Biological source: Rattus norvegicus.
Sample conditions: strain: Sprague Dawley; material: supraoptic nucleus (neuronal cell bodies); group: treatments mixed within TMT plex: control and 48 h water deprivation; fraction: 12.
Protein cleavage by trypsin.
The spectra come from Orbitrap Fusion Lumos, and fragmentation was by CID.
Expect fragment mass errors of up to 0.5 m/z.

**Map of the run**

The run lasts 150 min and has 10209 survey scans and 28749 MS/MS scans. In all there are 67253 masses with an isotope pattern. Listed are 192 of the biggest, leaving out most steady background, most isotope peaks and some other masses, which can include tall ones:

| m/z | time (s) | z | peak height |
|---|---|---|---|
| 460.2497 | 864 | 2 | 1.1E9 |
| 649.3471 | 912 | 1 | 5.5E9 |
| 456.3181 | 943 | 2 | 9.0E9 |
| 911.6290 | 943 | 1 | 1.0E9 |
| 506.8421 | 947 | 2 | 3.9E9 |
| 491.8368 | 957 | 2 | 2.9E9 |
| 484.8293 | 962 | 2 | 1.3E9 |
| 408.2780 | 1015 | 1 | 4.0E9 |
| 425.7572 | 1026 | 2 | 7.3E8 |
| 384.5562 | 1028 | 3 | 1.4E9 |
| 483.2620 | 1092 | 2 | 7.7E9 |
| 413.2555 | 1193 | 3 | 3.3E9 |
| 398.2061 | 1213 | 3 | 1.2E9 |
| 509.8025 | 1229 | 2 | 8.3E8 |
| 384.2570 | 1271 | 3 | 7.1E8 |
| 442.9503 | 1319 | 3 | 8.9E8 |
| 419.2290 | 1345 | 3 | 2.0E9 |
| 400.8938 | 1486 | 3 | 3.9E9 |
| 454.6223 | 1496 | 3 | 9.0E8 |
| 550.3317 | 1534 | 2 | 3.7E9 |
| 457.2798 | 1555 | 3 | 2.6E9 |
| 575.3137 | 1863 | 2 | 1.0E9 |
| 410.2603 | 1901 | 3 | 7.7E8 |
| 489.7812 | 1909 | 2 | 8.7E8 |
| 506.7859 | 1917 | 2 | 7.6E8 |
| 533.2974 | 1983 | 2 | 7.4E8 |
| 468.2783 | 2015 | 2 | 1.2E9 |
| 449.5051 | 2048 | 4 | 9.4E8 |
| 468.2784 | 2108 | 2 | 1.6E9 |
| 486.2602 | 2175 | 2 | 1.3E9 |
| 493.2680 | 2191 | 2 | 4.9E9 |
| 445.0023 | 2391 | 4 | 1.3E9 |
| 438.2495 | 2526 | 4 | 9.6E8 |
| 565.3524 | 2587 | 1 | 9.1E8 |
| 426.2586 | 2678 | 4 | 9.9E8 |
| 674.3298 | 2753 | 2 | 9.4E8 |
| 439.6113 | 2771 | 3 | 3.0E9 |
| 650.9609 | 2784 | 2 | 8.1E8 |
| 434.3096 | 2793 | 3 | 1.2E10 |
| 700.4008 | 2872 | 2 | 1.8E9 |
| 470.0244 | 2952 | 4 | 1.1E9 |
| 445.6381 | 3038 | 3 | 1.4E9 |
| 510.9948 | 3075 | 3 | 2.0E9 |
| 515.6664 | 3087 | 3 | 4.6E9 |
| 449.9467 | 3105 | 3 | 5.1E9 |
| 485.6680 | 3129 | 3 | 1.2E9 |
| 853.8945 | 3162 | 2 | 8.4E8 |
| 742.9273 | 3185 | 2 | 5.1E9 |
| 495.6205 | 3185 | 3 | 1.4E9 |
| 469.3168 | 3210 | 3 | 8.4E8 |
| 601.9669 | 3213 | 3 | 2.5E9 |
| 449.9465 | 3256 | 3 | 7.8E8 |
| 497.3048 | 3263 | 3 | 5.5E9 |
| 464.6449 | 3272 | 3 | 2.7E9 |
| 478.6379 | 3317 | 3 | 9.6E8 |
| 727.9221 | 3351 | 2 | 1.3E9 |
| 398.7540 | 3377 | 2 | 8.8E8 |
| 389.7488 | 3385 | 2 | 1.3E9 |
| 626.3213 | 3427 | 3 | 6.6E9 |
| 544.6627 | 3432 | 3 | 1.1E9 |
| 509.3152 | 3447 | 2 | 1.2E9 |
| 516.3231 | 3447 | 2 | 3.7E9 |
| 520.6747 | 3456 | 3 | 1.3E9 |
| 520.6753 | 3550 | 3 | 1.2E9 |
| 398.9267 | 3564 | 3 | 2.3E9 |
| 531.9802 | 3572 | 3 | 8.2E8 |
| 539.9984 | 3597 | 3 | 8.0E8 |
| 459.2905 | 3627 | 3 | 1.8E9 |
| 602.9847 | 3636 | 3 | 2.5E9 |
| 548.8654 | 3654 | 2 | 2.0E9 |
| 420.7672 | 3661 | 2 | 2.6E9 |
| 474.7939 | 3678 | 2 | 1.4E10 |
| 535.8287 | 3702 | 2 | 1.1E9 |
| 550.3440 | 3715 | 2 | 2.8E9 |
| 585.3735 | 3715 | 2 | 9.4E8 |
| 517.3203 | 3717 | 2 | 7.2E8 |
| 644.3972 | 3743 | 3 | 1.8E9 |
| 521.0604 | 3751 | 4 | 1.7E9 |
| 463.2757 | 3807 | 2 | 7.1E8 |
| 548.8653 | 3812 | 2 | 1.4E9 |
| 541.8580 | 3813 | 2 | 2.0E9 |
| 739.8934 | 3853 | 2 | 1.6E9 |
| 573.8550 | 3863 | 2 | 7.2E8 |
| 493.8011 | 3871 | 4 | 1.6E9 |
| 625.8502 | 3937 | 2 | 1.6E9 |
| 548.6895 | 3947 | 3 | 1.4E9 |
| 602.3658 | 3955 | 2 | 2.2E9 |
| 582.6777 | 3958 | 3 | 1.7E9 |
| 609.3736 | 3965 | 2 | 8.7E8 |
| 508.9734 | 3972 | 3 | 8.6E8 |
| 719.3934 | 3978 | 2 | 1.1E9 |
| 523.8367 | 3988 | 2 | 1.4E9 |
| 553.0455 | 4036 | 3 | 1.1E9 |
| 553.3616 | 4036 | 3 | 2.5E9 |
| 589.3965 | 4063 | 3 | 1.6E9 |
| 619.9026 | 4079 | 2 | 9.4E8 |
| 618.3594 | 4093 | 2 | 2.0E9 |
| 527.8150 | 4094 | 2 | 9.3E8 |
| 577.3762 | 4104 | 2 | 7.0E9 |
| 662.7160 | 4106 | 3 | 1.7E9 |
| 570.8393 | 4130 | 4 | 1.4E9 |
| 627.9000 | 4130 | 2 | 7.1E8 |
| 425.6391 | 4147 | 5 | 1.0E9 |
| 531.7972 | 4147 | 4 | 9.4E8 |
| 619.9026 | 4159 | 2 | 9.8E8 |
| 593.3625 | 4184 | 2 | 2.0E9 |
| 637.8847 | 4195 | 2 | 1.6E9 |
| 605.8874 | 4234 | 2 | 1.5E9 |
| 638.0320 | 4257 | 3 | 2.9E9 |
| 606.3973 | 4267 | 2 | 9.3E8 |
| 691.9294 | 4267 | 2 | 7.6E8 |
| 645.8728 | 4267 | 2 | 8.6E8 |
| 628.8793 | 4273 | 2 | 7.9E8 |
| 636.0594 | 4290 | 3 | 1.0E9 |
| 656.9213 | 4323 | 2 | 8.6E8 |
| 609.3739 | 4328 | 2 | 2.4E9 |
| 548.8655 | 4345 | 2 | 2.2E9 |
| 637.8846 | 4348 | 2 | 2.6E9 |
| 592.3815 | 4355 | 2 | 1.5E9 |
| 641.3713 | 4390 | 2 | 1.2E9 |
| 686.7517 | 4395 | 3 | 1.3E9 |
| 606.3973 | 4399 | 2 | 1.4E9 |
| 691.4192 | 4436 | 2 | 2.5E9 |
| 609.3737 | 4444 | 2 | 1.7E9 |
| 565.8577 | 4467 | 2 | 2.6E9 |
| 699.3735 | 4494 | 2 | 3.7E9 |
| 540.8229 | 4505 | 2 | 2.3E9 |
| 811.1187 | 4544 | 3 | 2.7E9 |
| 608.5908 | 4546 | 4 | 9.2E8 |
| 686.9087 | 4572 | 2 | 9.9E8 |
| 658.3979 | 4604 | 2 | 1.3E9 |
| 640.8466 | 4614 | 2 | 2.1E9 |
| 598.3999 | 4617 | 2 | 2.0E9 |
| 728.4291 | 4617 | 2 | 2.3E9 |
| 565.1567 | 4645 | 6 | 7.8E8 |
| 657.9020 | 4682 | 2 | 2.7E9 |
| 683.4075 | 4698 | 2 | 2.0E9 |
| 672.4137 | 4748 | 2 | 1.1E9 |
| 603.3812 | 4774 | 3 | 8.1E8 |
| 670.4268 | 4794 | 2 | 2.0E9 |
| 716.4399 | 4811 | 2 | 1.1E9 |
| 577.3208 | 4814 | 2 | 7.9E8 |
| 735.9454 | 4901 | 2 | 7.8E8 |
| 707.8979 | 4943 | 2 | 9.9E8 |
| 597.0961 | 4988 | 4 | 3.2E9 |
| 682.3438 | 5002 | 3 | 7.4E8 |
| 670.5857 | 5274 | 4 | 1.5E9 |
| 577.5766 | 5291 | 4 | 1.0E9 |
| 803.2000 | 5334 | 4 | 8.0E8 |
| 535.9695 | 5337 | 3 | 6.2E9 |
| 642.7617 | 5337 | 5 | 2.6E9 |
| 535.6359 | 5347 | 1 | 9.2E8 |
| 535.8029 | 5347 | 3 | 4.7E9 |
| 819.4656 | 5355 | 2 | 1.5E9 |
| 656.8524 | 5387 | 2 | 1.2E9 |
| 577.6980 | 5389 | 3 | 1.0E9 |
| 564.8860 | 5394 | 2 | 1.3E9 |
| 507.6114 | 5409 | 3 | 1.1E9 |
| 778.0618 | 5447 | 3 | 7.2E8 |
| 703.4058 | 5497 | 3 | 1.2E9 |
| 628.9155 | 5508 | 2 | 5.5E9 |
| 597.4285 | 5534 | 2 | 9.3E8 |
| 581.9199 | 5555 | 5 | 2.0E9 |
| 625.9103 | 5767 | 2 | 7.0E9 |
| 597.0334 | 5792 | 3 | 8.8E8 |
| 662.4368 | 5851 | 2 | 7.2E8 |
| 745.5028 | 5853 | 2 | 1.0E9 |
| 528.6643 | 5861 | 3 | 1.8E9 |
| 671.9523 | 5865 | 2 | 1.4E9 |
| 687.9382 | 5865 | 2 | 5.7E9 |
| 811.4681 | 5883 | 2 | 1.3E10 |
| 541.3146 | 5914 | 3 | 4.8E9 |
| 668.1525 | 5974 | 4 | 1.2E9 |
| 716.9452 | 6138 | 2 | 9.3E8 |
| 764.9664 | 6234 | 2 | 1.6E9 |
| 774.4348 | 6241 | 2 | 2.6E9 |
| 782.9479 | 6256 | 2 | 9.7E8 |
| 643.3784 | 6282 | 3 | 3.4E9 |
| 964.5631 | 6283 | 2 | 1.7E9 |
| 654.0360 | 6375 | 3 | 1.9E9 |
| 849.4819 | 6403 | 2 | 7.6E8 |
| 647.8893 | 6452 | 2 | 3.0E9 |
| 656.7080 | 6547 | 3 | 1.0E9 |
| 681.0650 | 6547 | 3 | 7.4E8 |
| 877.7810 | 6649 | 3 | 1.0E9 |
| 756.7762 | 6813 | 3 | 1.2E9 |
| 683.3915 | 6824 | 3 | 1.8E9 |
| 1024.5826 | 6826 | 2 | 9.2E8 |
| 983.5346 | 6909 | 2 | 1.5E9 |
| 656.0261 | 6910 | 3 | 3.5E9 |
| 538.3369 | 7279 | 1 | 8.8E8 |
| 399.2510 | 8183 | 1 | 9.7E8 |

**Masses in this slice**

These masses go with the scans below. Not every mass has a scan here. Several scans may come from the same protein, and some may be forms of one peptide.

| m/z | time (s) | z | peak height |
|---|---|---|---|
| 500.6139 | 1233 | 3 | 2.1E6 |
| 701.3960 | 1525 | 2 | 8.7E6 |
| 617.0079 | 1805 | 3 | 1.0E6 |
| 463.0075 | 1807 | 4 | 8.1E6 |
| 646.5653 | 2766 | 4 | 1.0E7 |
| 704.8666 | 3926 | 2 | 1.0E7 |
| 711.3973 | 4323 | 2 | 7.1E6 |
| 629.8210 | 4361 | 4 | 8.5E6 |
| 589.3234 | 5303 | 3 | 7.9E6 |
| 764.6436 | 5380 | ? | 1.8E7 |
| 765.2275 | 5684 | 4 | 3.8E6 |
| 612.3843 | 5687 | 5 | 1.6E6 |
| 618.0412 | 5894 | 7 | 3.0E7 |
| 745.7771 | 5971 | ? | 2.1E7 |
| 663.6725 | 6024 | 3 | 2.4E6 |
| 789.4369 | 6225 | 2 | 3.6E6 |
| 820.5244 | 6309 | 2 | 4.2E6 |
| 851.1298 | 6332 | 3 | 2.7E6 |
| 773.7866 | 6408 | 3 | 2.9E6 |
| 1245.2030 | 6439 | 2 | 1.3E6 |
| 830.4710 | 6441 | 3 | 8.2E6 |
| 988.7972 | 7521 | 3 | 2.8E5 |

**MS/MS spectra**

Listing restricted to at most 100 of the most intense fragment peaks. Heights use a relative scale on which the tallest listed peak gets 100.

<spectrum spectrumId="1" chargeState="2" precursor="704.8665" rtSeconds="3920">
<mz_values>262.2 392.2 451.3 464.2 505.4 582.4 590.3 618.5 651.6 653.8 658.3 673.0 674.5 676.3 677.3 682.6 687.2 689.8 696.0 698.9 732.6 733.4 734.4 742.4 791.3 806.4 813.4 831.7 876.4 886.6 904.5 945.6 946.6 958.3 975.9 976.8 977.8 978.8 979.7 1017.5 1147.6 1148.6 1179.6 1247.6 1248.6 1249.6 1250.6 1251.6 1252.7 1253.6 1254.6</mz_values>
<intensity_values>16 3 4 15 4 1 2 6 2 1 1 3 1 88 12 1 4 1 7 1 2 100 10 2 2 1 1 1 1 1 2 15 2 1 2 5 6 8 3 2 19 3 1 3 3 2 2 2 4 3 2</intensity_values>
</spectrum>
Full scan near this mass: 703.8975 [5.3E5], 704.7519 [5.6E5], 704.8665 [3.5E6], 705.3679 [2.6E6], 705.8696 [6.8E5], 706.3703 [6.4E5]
Suggested sequence: (+304.21)-SLIDPDSDSR - 99%
Source protein: NEDD4-like E3 ubiquitin-protein ligase WWP1 (Wwp1, F7FIK1)
Interpreted peaks:
y2: 262.2
y4: 464.2
y6: 676.3
y7: 791.3
y9: 1017.5
b1: 392.2
b2: 505.4
b3: 618.5
b4: 733.4
b6: 945.6
b8: 1147.6
p-H2O++: 696.0
y6 13C: 677.3
b4 13C: 734.4
b6 13C: 946.6
b8 13C: 1148.6

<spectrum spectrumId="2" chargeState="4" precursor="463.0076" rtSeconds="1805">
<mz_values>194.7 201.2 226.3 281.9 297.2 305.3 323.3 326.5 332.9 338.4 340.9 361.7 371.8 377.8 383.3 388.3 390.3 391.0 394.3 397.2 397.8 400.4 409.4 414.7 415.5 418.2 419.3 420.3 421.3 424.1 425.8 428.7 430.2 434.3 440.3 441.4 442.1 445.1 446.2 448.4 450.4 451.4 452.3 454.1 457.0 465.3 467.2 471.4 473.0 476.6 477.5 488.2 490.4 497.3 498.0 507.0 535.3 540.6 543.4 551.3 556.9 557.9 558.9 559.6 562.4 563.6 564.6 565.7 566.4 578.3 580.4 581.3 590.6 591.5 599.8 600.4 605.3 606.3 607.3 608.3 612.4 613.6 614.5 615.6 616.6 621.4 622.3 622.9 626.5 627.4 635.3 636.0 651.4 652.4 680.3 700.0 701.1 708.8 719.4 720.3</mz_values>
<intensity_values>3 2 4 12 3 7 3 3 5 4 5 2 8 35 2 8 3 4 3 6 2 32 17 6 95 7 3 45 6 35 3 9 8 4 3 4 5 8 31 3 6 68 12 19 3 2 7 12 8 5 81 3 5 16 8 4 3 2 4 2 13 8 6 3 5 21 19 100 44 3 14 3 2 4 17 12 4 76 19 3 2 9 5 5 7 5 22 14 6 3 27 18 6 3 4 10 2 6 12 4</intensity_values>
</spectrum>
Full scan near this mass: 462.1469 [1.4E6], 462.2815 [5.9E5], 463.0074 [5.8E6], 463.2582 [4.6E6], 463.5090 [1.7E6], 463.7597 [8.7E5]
Suggested sequence: (+304.21)-DGEIHRGEAEK(+304.21) - 99%
Source protein: Myelin basic protein (Mbp, A0A8L2QCF0)
Interpreted peaks:
y1: 451.4
y2: 580.4
y3: 651.4
y6++: 497.3
y7++: 565.7
y7+++: 377.8
y8++: 622.3
y8+++: 415.5
y10+++: 477.5
b1: 420.3
b3: 606.3
b4: 719.4
b5++: 428.7
b8++: 599.8
b8+++: 400.4
b9++: 635.3
b9+++: 424.1
b10++: 700.0
y7-H2O++: 556.9
a3: 578.3
b1 13C: 421.3
y1 13C: 452.3
y2 13C: 581.3
b3 13C: 607.3
y3 13C: 652.4
b4 13C: 720.3

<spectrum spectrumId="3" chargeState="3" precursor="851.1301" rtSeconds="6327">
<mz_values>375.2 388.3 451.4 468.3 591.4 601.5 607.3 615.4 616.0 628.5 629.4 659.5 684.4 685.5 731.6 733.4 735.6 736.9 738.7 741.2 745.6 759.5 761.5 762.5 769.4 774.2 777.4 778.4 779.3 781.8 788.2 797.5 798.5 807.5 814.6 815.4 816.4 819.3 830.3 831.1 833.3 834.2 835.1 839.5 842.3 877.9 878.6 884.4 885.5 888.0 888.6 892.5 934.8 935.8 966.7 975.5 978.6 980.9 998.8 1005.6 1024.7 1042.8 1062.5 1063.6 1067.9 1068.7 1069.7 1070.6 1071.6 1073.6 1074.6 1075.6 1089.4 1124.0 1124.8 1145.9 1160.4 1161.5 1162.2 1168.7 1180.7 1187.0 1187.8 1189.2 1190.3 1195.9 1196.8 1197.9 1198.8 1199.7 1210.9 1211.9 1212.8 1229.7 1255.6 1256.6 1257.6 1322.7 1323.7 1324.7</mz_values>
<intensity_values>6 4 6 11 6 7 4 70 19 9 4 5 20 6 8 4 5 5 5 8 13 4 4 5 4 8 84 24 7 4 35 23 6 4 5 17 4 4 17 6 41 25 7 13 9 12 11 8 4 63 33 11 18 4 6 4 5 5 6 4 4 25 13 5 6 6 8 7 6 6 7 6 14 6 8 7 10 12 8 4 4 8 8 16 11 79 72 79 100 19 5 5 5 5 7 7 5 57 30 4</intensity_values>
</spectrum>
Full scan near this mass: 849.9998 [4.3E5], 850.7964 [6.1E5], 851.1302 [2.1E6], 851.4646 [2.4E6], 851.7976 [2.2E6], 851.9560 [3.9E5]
Suggested sequence: (+304.21)-YSEIK(+304.21)PYGLDWSELSR - 99%
Source protein: RCG46046 (Astn1, A6ID38)
Interpreted peaks:
y3: 375.2
y5: 591.4
y6: 777.4
y7: 892.5
y8: 1005.6
y9: 1062.5
y11: 1322.7
y12++: 877.9
y13++: 934.8
y15++: 1042.8
b1: 468.3
b3: 684.4
b4: 797.5
b5: 1229.7
b5++: 615.4
b7++: 745.6
b8++: 774.2
b10++: 888.0
b12++: 1024.7
b13++: 1089.4
b15++: 1189.2
b3 13C: 685.5
y6 13C: 778.4
b4 13C: 798.5
y9 13C: 1063.6
y11 13C: 1323.7

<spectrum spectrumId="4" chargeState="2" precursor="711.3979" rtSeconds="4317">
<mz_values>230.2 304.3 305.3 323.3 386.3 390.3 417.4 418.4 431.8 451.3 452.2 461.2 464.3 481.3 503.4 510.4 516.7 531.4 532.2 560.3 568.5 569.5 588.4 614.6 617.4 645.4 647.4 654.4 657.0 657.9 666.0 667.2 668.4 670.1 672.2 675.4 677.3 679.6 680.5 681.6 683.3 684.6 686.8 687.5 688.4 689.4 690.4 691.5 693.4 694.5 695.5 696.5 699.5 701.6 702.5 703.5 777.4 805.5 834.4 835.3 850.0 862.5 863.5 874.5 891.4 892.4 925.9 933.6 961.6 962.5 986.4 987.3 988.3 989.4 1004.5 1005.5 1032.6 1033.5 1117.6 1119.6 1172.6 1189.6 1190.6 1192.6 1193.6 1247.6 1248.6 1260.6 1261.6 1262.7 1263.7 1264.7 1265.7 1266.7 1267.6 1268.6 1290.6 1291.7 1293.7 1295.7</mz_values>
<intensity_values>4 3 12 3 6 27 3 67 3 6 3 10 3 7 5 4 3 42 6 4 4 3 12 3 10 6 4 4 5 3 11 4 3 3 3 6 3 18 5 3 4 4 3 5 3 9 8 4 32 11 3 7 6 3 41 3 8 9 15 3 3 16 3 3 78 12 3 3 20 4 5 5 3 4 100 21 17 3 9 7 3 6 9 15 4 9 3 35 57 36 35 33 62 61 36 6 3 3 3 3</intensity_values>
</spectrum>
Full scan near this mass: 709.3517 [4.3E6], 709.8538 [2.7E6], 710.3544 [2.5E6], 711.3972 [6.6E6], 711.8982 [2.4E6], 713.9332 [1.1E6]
Suggested sequence: (+304.21)-LLGGC(+57.02)GVASAGR - 99%
Source protein: Tensin 2 (Tns2, A0A8I6AQ81)
Interpreted peaks:
y5: 461.2
y8: 777.4
y9: 834.4
y10: 891.4
y11: 1004.5
b1: 418.4
b2: 531.4
b3: 588.4
b4: 645.4
b5: 805.5
b6: 862.5
b7: 961.6
b8: 1032.6
b9: 1119.6
b10: 1190.6
b11: 1247.6
y10-NH3: 874.5
b10-H2O: 1172.6
a2: 503.4
a7: 933.6
a1 or y4: 390.3
y7 or a4: 617.4
p-H2O++: 702.5
b2 13C: 532.2
y9 13C: 835.3
b6 13C: 863.5
y10 13C: 892.4
b7 13C: 962.5
y11 13C: 1005.5
b8 13C: 1033.5
b11 13C: 1248.6

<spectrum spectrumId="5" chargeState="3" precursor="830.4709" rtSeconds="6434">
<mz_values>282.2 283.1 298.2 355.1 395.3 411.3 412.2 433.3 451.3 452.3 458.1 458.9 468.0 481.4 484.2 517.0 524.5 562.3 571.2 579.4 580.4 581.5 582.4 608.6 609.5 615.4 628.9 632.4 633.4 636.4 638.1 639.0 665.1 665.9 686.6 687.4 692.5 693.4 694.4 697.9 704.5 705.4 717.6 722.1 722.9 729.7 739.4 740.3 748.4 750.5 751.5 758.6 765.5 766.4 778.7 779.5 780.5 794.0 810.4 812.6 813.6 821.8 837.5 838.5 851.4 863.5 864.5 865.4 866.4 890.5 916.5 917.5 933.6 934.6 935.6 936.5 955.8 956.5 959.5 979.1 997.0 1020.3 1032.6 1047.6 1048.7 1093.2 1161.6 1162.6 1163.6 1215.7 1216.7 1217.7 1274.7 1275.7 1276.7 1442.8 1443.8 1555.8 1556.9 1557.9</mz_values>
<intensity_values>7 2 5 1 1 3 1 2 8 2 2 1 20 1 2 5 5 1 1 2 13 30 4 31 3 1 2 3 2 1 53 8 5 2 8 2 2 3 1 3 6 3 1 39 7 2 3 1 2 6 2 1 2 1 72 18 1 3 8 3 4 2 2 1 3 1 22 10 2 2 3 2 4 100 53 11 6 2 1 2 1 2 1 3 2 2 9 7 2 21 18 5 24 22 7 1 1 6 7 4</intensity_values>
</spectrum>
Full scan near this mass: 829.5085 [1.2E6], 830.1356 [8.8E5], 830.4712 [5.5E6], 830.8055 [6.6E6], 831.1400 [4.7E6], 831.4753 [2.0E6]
Suggested sequence: (+304.21)-QSLAC(+57.02)PAELPALPSGLEK(+304.21) - 99%
Source protein: Protein Shroom2 (Shroom2, Q7TP36)
Interpreted peaks:
y1: 451.3
y2: 580.4
y3: 693.4
y4: 750.5
y6: 934.6
y6++: 468.0
y7: 1047.6
y7++: 524.5
y9: 1215.7
y9++: 608.6
y10++: 665.1
y13++: 813.6
b4: 704.5
b5: 864.5
b8: 1161.6
b8++: 581.5
b9: 1274.7
b9++: 638.1
b11++: 722.1
b12: 1555.8
b12++: 778.7
b16++: 955.8
y6-H2O: 916.5
y1 13C: 452.3
y3 13C: 694.4
b4 13C: 705.4
y4 13C: 751.5
b5 13C: 865.4
y6-H2O 13C: 917.5
y6 13C: 935.6
y7 13C: 1048.7
b8 13C: 1162.6
y9 13C: 1216.7
b9 13C: 1275.7

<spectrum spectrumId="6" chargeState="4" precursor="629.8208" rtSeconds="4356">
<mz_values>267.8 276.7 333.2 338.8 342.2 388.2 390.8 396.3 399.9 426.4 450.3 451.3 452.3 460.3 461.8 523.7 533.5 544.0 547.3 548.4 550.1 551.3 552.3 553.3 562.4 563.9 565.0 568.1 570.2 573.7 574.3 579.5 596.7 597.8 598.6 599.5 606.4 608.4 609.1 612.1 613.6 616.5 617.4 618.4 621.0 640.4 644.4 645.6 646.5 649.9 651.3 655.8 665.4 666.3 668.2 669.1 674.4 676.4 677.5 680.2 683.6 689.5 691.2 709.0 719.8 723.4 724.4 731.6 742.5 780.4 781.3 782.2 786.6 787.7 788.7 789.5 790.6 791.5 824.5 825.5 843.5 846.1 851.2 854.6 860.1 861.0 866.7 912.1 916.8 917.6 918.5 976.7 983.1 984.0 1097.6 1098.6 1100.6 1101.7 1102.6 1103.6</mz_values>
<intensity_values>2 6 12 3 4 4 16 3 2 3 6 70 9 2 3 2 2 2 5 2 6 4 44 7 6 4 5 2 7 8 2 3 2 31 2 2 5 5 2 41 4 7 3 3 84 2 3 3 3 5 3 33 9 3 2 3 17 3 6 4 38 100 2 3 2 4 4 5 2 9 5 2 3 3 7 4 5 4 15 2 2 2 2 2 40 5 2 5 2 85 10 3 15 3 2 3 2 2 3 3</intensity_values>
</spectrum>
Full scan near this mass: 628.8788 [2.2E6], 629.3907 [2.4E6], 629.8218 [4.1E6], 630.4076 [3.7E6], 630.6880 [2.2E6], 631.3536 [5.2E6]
Suggested sequence: NK(+304.21)EDQYEHLDAADMTK(+304.21) - 99%
Source protein: Heat shock 70 kDa protein 4 (Hspa4, O88600)
Interpreted peaks:
y1: 451.3
y2: 552.3
y3: 683.6
b2: 547.3
b3: 676.4
b11++: 824.5
b12++: 860.1
b13++: 917.6
b13+++: 612.1
b14++: 983.1
b14+++: 655.8
b15+++: 689.5
y3-H2O: 665.4
y1 13C: 452.3
b2 13C: 548.4
y2 13C: 553.3
y3-H2O 13C: 666.3

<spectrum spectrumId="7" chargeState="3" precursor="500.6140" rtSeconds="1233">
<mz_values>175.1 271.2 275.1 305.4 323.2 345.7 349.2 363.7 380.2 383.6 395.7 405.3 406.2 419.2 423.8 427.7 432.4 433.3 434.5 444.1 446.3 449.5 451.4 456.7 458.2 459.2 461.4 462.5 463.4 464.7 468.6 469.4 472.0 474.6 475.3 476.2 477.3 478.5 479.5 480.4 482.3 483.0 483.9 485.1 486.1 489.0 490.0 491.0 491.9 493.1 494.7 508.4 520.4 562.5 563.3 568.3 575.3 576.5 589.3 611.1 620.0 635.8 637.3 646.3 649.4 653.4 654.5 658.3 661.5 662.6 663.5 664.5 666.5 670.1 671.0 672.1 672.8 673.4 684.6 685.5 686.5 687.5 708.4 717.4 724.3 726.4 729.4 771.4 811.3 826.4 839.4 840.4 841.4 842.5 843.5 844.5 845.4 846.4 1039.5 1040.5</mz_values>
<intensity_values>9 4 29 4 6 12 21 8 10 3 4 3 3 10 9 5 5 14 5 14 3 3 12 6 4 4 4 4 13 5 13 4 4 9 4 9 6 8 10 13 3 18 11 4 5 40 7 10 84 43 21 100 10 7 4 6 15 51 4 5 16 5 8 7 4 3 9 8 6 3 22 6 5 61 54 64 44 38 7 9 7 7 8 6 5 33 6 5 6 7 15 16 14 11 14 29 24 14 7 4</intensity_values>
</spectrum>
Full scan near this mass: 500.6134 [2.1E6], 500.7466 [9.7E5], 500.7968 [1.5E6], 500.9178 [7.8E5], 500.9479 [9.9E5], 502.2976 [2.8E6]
Suggested sequence: (+304.21)-RPPQAAPESSR - 99%
Source protein: Uncharacterized protein C6orf47 homolog (G4, Q6MG51)
Interpreted peaks:
y1: 175.1
y3: 349.2
y5: 575.3
y6: 646.3
y7: 717.4
y9++: 472.0
y10: 1039.5
y10++: 520.4
b1: 461.4
b8++: 576.5
b9++: 620.0
b10++: 663.5
b10-H2O++: 654.5
a1: 433.3
p-H2O+++: 494.7
y10 13C: 1040.5

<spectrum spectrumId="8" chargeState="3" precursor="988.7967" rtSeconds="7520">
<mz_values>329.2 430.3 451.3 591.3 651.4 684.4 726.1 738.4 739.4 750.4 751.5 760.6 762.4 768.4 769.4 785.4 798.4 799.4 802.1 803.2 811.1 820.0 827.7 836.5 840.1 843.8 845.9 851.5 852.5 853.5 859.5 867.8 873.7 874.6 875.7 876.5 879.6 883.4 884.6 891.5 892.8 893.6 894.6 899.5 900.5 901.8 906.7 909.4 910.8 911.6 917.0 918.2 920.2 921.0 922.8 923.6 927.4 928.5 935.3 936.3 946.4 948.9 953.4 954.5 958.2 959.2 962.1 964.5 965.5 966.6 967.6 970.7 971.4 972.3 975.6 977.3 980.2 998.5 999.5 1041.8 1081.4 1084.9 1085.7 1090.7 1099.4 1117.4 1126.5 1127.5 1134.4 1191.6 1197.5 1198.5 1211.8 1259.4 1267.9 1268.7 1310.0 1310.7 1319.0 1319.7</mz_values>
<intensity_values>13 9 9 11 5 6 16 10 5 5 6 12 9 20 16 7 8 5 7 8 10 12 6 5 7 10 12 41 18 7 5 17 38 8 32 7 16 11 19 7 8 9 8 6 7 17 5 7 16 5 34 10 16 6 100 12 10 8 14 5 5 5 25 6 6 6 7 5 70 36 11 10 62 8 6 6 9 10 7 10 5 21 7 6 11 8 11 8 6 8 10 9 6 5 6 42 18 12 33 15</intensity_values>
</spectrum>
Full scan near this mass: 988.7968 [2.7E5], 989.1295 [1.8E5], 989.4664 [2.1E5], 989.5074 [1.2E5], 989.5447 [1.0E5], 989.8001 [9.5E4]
Suggested sequence: (+304.21)-AGSAFLNPEGDSSTEAENDPQLTFY - 90%
Source protein: RCG46046 (Astn1, A6ID38)
Interpreted peaks:
y2: 329.2
y3: 430.3
y6: 768.4
y7: 883.4
y9: 1126.5
y10: 1197.5
b4: 591.3
b5: 738.4
b6: 851.5
b7: 965.5
b9: 1191.6
b12++: 726.1
b14++: 820.0
b15++: 884.6
b16++: 920.2
b18++: 1041.8
b19++: 1099.4
b21++: 1211.8
b23++: 1319.0
y6-H2O: 750.4
y6-NH3: 751.5
b13-H2O++: 760.6
b14-H2O++: 811.1
b15-H2O++: 875.7
b5 13C: 739.4
b6 13C: 852.5
b7 13C: 966.6
y9 13C: 1127.5
y10 13C: 1198.5

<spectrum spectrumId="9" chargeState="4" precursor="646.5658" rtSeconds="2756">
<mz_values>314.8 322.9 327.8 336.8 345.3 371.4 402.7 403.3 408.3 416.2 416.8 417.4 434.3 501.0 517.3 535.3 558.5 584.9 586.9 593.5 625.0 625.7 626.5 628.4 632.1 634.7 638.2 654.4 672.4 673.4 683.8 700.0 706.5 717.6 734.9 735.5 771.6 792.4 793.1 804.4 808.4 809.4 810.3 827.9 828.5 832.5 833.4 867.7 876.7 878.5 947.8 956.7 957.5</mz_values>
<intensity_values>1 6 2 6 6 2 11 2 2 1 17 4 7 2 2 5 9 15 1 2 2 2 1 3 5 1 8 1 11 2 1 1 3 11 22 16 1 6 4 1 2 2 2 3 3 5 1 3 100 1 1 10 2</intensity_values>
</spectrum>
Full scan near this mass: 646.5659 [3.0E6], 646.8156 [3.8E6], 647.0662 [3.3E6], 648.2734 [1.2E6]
Suggested sequence: (+304.21)-ETHC(+57.02)PADGPEQC(+57.02)ELVQRPR - 99%
Source protein: Voltage-dependent calcium channel subunit alpha-2/delta-2 (Cacna2d2, Q8CFG6)
Interpreted peaks:
y9++: 593.5
y11++: 706.5
y12++: 734.9
y13++: 792.4
y14++: 827.9
y15++: 876.7
y16++: 956.7
y16+++: 638.2
y18+++: 717.6
b1: 434.3
b2: 535.3
b3: 672.4
b3++: 336.8
b4: 832.5
b4++: 416.8
b6++: 501.0
b7++: 558.5
b3 13C: 673.4
b4 13C: 833.4

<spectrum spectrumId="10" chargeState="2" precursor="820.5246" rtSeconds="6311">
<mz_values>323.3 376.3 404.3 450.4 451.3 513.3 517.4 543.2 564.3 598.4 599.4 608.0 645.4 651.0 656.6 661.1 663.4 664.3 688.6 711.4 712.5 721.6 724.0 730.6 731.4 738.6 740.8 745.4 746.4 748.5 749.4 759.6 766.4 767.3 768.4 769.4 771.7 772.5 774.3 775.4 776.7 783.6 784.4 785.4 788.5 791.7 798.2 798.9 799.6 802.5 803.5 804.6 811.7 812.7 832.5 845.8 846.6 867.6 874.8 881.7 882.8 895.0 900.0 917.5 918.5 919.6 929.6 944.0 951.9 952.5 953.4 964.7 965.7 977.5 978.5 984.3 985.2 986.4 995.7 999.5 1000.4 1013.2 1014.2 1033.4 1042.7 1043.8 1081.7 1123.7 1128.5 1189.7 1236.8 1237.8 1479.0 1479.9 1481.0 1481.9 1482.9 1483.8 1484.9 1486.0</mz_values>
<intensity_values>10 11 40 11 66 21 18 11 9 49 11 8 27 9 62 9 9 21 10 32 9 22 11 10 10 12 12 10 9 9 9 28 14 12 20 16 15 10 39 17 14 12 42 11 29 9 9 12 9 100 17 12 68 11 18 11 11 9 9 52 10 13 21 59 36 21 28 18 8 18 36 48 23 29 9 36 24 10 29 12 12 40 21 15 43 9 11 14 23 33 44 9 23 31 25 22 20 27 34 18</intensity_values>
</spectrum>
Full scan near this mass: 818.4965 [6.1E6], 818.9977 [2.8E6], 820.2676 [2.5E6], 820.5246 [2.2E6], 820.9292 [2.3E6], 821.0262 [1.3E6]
Suggested sequence: (+304.21)-VLQNGLLFK(+304.21) - 60%; alternatively (+304.21)-VIQNGILFK(+304.21) - 35%
Source protein: Glycerol-3-phosphate dehydrogenase [NAD(+)] (Gpd1l3, A6K532)
Interpreted peaks (top candidate):
y1: 451.3
y2: 598.4
y3: 711.4
y5: 881.7
y6: 995.7
y7: 1123.7
y8: 1236.8
b1: 404.3
b2: 517.4
b3: 645.4
b4: 759.6
b6: 929.6
b7: 1042.7
b8: 1189.7
a1: 376.3
p-H2O++: 811.7
y2 13C: 599.4
y3 13C: 712.5
y5 13C: 882.8
b7 13C: 1043.8
y8 13C: 1237.8

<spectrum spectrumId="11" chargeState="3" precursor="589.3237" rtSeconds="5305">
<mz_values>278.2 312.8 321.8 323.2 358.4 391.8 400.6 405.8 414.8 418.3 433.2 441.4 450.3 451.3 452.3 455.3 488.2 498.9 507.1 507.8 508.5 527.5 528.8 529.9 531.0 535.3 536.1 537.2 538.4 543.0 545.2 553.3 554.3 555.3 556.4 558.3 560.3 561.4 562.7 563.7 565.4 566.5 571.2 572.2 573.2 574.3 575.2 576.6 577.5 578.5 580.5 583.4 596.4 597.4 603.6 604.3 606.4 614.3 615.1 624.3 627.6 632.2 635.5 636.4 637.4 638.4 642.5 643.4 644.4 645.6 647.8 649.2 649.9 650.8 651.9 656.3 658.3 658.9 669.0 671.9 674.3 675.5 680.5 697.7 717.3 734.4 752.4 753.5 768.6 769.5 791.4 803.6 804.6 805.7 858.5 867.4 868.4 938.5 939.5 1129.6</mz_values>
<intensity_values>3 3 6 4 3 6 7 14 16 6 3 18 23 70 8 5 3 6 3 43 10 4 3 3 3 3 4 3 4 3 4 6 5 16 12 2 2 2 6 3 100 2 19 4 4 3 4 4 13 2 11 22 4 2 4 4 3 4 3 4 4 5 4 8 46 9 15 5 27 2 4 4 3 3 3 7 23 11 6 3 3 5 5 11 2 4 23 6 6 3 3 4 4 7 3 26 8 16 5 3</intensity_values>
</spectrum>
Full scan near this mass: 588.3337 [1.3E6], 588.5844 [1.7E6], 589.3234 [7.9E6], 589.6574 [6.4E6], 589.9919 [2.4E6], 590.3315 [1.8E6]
Suggested sequence: (+304.21)-LHSWADDWK(+304.21) - 99%
Source protein: 5',3'-nucleotidase, mitochondrial (Nt5m, D4A5J2)
Interpreted peaks:
y1: 451.3
y2: 637.4
y3: 752.4
y4: 867.4
y5: 938.5
b1: 418.3
b2: 555.3
b3: 642.5
b4++: 414.8
b6++: 507.8
b7: 1129.6
b7++: 565.4
b8++: 658.3
y3-H2O: 734.4
b4-H2O++: 405.8
b5-H2O++: 441.4
a3: 614.3
b5++ or y8+++: 450.3
p-H2O+++: 583.4
y1 13C: 452.3
y2 13C: 638.4
b3 13C: 643.4
y3 13C: 753.5
y4 13C: 868.4
y5 13C: 939.5

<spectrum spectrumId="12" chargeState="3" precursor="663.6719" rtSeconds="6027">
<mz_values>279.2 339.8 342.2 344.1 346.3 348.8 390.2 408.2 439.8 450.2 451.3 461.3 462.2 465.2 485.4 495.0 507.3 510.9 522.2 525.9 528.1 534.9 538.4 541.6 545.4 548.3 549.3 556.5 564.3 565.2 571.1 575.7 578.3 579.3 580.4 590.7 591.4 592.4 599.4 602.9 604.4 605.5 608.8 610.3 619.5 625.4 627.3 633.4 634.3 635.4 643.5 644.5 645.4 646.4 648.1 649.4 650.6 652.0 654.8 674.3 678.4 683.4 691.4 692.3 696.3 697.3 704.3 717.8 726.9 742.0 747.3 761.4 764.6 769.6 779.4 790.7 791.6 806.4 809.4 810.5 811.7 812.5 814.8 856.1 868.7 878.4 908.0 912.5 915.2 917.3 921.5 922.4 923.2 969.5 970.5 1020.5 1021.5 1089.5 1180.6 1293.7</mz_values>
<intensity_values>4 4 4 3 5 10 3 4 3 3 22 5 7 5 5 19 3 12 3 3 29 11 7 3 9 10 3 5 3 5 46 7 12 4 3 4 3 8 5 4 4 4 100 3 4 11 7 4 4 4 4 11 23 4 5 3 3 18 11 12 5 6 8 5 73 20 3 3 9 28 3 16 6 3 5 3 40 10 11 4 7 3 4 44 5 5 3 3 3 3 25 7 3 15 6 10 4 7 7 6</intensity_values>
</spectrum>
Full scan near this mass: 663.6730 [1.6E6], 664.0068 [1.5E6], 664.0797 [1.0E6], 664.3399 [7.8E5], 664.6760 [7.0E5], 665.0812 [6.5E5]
Suggested sequence: (+304.21)-C(+57.02)ILDDVC(+57.02)IPHTWR - 99%
Source protein: CD320 antigen (Cd320, Q5HZW5)
Interpreted peaks:
y3: 462.2
y4: 599.4
y5: 696.3
y5++: 348.8
y6: 809.4
y7: 969.5
y8++: 534.9
y9++: 592.4
b1: 465.2
b2: 578.3
b3: 691.4
b4: 806.4
b5: 921.5
b6: 1020.5
b6++: 510.9
b7: 1180.6
b8: 1293.7
b12++: 908.0
y2-NH3: 344.1
y5-H2O: 678.4
b2 13C: 579.3
y5 13C: 697.3
y6 13C: 810.5
b5 13C: 922.4
y7 13C: 970.5
b6 13C: 1021.5

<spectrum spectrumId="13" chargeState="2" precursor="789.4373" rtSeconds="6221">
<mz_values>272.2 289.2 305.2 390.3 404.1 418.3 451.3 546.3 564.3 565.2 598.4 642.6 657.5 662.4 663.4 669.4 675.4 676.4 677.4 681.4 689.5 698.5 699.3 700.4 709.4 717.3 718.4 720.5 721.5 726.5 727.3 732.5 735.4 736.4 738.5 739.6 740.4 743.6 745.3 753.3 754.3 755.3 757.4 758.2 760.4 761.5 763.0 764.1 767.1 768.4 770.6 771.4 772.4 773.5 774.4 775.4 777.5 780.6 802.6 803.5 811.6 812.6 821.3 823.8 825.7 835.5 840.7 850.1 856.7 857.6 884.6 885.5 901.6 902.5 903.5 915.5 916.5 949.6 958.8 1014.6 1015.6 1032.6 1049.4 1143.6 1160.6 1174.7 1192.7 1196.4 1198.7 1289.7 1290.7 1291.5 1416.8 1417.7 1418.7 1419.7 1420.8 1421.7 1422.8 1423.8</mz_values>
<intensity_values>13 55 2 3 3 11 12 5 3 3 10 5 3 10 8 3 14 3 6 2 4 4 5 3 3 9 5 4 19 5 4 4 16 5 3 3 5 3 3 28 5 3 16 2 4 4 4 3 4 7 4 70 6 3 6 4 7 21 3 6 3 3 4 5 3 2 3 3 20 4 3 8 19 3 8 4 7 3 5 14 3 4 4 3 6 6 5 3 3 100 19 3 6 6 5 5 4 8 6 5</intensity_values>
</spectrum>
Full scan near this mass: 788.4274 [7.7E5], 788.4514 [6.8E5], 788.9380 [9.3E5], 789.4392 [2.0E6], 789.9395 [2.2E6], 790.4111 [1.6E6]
Suggested sequence: (+304.21)-LQELLLC(+57.02)N(+0.98)NR - 99%
Source protein: Geranylgeranyl transferase type-2 subunit alpha (Rabggta, Q08602)
Interpreted peaks:
y2: 289.2
y3: 404.1
y4: 564.3
y5: 677.4
y7: 903.5
y8: 1032.6
y9: 1160.6
b1: 418.3
b3: 675.4
b5: 901.6
b6: 1014.6
b7: 1174.7
b8: 1289.7
y2-NH3: 272.2
y7-H2O: 885.5
y9-NH3: 1143.6
b4-NH3: 771.4
b5-NH3: 884.6
a1: 390.3
a4: 760.4
p-H2O++: 780.6
b3 13C: 676.4
b4-NH3 13C: 772.4
b5 13C: 902.5
b6 13C: 1015.6
b8 13C: 1290.7

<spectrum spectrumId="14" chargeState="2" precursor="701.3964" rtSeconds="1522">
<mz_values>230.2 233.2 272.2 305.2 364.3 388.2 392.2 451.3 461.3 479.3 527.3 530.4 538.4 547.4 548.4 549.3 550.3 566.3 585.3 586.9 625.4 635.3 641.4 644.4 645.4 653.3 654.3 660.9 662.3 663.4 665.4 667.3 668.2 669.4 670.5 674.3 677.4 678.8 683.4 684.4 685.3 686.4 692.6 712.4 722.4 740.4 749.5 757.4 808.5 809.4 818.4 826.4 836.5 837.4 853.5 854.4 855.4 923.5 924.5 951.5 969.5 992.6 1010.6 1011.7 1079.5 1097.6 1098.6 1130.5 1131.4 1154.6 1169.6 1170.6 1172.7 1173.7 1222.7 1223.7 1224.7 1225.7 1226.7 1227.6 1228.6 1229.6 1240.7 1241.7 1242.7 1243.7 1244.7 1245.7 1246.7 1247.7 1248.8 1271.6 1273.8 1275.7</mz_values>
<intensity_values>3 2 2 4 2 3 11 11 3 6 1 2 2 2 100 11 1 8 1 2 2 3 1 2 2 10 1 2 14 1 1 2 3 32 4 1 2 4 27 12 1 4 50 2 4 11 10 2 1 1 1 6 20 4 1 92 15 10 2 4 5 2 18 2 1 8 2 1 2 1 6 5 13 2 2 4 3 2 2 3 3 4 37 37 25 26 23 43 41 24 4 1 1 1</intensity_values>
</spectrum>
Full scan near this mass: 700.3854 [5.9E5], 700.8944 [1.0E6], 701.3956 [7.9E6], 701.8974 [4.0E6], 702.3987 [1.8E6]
Suggested sequence: (+304.21)-SSSSSNPK(+304.21) - 99%
Source protein: NEDD4-like E3 ubiquitin-protein ligase WWP1 (Wwp1, F7FIK1)
Interpreted peaks:
y2: 548.4
y3: 662.3
y4: 749.5
y5: 836.5
y6: 923.5
y7: 1010.6
b1: 392.2
b2: 479.3
b3: 566.3
b4: 653.3
b5: 740.4
b6: 854.4
b7: 951.5
y2-H2O: 530.4
y3-NH3: 645.4
b2-H2O: 461.3
b4-H2O: 635.3
b5-H2O: 722.4
a6: 826.4
y1 or a2: 451.3
p-H2O++: 692.6
y2 13C: 549.3
b4 13C: 654.3
y3 13C: 663.4
b6 13C: 855.4
y6 13C: 924.5
y7 13C: 1011.7

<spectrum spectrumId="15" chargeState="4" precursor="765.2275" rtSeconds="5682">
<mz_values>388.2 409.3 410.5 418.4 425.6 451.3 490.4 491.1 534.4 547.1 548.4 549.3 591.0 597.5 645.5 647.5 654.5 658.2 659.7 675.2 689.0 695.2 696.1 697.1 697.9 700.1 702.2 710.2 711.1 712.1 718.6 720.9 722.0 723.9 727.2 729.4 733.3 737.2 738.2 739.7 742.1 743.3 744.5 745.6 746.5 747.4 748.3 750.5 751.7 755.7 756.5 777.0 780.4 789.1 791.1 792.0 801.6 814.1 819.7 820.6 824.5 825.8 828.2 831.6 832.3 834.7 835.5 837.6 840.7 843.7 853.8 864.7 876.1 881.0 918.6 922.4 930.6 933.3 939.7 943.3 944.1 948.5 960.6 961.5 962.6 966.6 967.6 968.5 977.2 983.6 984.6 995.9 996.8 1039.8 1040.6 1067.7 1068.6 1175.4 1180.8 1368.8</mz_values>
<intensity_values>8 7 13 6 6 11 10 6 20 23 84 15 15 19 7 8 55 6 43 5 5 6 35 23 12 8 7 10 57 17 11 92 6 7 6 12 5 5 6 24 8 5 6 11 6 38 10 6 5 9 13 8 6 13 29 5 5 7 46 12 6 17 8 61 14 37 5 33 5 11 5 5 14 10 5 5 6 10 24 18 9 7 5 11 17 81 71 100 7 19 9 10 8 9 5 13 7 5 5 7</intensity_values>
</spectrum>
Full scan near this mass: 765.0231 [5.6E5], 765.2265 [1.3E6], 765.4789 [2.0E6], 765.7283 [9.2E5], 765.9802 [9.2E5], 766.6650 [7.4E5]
Suggested sequence: (+304.21)-IK(+304.21)ELTNIC(+57.02)SPIISK(+304.21)PK(+304.21) - 99%
Source protein: Heat shock 70 kDa protein 4 (Hspa4, O88600)
Interpreted peaks:
y1: 451.3
y2: 548.4
y4: 1067.7
y4++: 534.4
y5: 1180.8
y5++: 591.0
y7++: 696.1
y8++: 739.7
y9++: 819.7
y10++: 876.1
y11++: 933.3
y12++: 983.6
y15+++: 881.0
b1: 418.4
b3++: 490.4
b5++: 597.5
b6++: 654.5
b7++: 711.1
b8++: 791.1
b9++: 834.7
b11++: 939.7
b13++: 1039.8
b14+++: 837.6
b4++ or y9+++: 547.1
b3-NH3 or y3-H2O: 962.6
y2 13C: 549.3
y4 13C: 1068.6

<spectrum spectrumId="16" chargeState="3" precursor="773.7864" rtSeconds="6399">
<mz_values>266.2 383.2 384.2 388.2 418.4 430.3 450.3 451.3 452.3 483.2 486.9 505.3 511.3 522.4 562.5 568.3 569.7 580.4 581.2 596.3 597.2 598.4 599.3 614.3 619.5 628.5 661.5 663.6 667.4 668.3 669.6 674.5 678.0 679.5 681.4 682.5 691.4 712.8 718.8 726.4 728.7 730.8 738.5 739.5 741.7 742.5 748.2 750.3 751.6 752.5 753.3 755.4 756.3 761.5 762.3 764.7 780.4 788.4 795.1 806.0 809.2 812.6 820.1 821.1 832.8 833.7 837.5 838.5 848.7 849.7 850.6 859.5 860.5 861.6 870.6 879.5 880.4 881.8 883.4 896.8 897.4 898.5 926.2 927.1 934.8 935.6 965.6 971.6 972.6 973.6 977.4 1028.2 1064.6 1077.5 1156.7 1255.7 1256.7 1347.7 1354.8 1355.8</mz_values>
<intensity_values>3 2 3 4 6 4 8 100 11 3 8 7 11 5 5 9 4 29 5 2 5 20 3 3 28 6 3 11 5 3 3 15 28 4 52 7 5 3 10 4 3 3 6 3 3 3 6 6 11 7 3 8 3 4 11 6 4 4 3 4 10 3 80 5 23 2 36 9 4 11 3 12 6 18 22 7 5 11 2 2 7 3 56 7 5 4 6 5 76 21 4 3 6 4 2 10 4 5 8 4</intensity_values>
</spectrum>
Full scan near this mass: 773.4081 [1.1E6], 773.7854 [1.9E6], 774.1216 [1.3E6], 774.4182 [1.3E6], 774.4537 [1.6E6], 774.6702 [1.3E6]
Suggested sequence: (+304.21)-LSPGEALPSVVQGVTEK(+304.21) - 99%
Source protein: Tensin 2 (Tns2, A0A8I6AQ81)
Interpreted peaks:
y1: 451.3
y2: 580.4
y3: 681.4
y4: 780.4
y5: 837.5
y6: 965.6
y7: 1064.6
y10: 1347.7
y10++: 674.5
b1: 418.4
b2: 505.3
b5: 788.4
b7: 972.6
b9: 1156.7
b10: 1255.7
b11: 1354.8
b11++: 678.0
b14++: 820.1
b15++: 870.6
b10-H2O++: 619.5
b15-H2O++: 861.6
b16-H2O++: 926.2
b6 or y14++: 859.5
y1 13C: 452.3
y2 13C: 581.2
y3 13C: 682.5
y5 13C: 838.5
b7 13C: 973.6
b10 13C: 1256.7
b11 13C: 1355.8

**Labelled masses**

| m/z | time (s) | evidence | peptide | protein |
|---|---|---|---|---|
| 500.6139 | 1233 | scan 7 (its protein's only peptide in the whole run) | (+304.21)-RPPQAAPESSR | G4 (rests on one peptide) |
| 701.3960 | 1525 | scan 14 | (+304.21)-SSSSSNPK(+304.21) | Wwp1 |
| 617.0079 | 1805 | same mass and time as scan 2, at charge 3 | (+304.21)-DGEIHRGEAEK(+304.21) | Mbp |
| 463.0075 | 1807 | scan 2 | (+304.21)-DGEIHRGEAEK(+304.21) | Mbp |
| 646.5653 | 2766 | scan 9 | (+304.21)-ETHC(+57.02)PADGPEQC(+57.02)ELVQRPR | Cacna2d2 |
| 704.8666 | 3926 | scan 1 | (+304.21)-SLIDPDSDSR | Wwp1 |
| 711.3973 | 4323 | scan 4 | (+304.21)-LLGGC(+57.02)GVASAGR | Tns2 |
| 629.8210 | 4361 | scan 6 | NK(+304.21)EDQYEHLDAADMTK(+304.21) | Hspa4 |
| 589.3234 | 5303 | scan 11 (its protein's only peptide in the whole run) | (+304.21)-LHSWADDWK(+304.21) | Nt5m (rests on one peptide) |
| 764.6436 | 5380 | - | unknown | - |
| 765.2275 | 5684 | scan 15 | (+304.21)-IK(+304.21)ELTNIC(+57.02)SPIISK(+304.21)PK(+304.21) | Hspa4 |
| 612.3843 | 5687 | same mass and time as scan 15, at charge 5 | (+304.21)-IK(+304.21)ELTNIC(+57.02)SPIISK(+304.21)PK(+304.21) | Hspa4 |
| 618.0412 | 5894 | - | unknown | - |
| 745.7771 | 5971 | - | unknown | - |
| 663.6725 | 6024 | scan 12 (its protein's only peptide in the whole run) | (+304.21)-C(+57.02)ILDDVC(+57.02)IPHTWR | Cd320 (rests on one peptide) |
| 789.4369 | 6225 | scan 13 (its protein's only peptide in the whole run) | (+304.21)-LQELLLC(+57.02)N(+0.98)NR | Rabggta (rests on one peptide) |
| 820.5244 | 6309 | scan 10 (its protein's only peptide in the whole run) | (+304.21)-VLQNGLLFK(+304.21) (I or L uncertain) | Gpd1l3 (rests on one peptide) |
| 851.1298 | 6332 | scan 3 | (+304.21)-YSEIK(+304.21)PYGLDWSELSR | Astn1 |
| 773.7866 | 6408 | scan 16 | (+304.21)-LSPGEALPSVVQGVTEK(+304.21) | Tns2 |
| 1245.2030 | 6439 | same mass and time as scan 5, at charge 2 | (+304.21)-QSLAC(+57.02)PAELPALPSGLEK(+304.21) | Shroom2 |
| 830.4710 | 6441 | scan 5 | (+304.21)-QSLAC(+57.02)PAELPALPSGLEK(+304.21) | Shroom2 |
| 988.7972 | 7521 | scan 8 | (+304.21)-AGSAFLNPEGDSSTEAENDPQLTFY | Astn1 |

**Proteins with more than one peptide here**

- Scans 1 and 14: 2 peptides of NEDD4-like E3 ubiquitin-protein ligase WWP1 (Wwp1, F7FIK1). These scans cover residues 106-113 and 358-367 of its 968 residues.
- Scans 3 and 8: 2 peptides of RCG46046 (Astn1, A6ID38). These scans cover residues 338-362 and 1263-1278 of its 1302 residues.
- Scans 4 and 16: 2 peptides of Tensin 2 (Tns2, A0A8I6AQ81). These scans cover residues 598-609 and 994-1010 of its 1454 residues.
- Scans 6 and 15: 2 peptides of Heat shock 70 kDa protein 4 (Hspa4, O88600). These scans cover residues 718-733 and 772-787 of its 840 residues.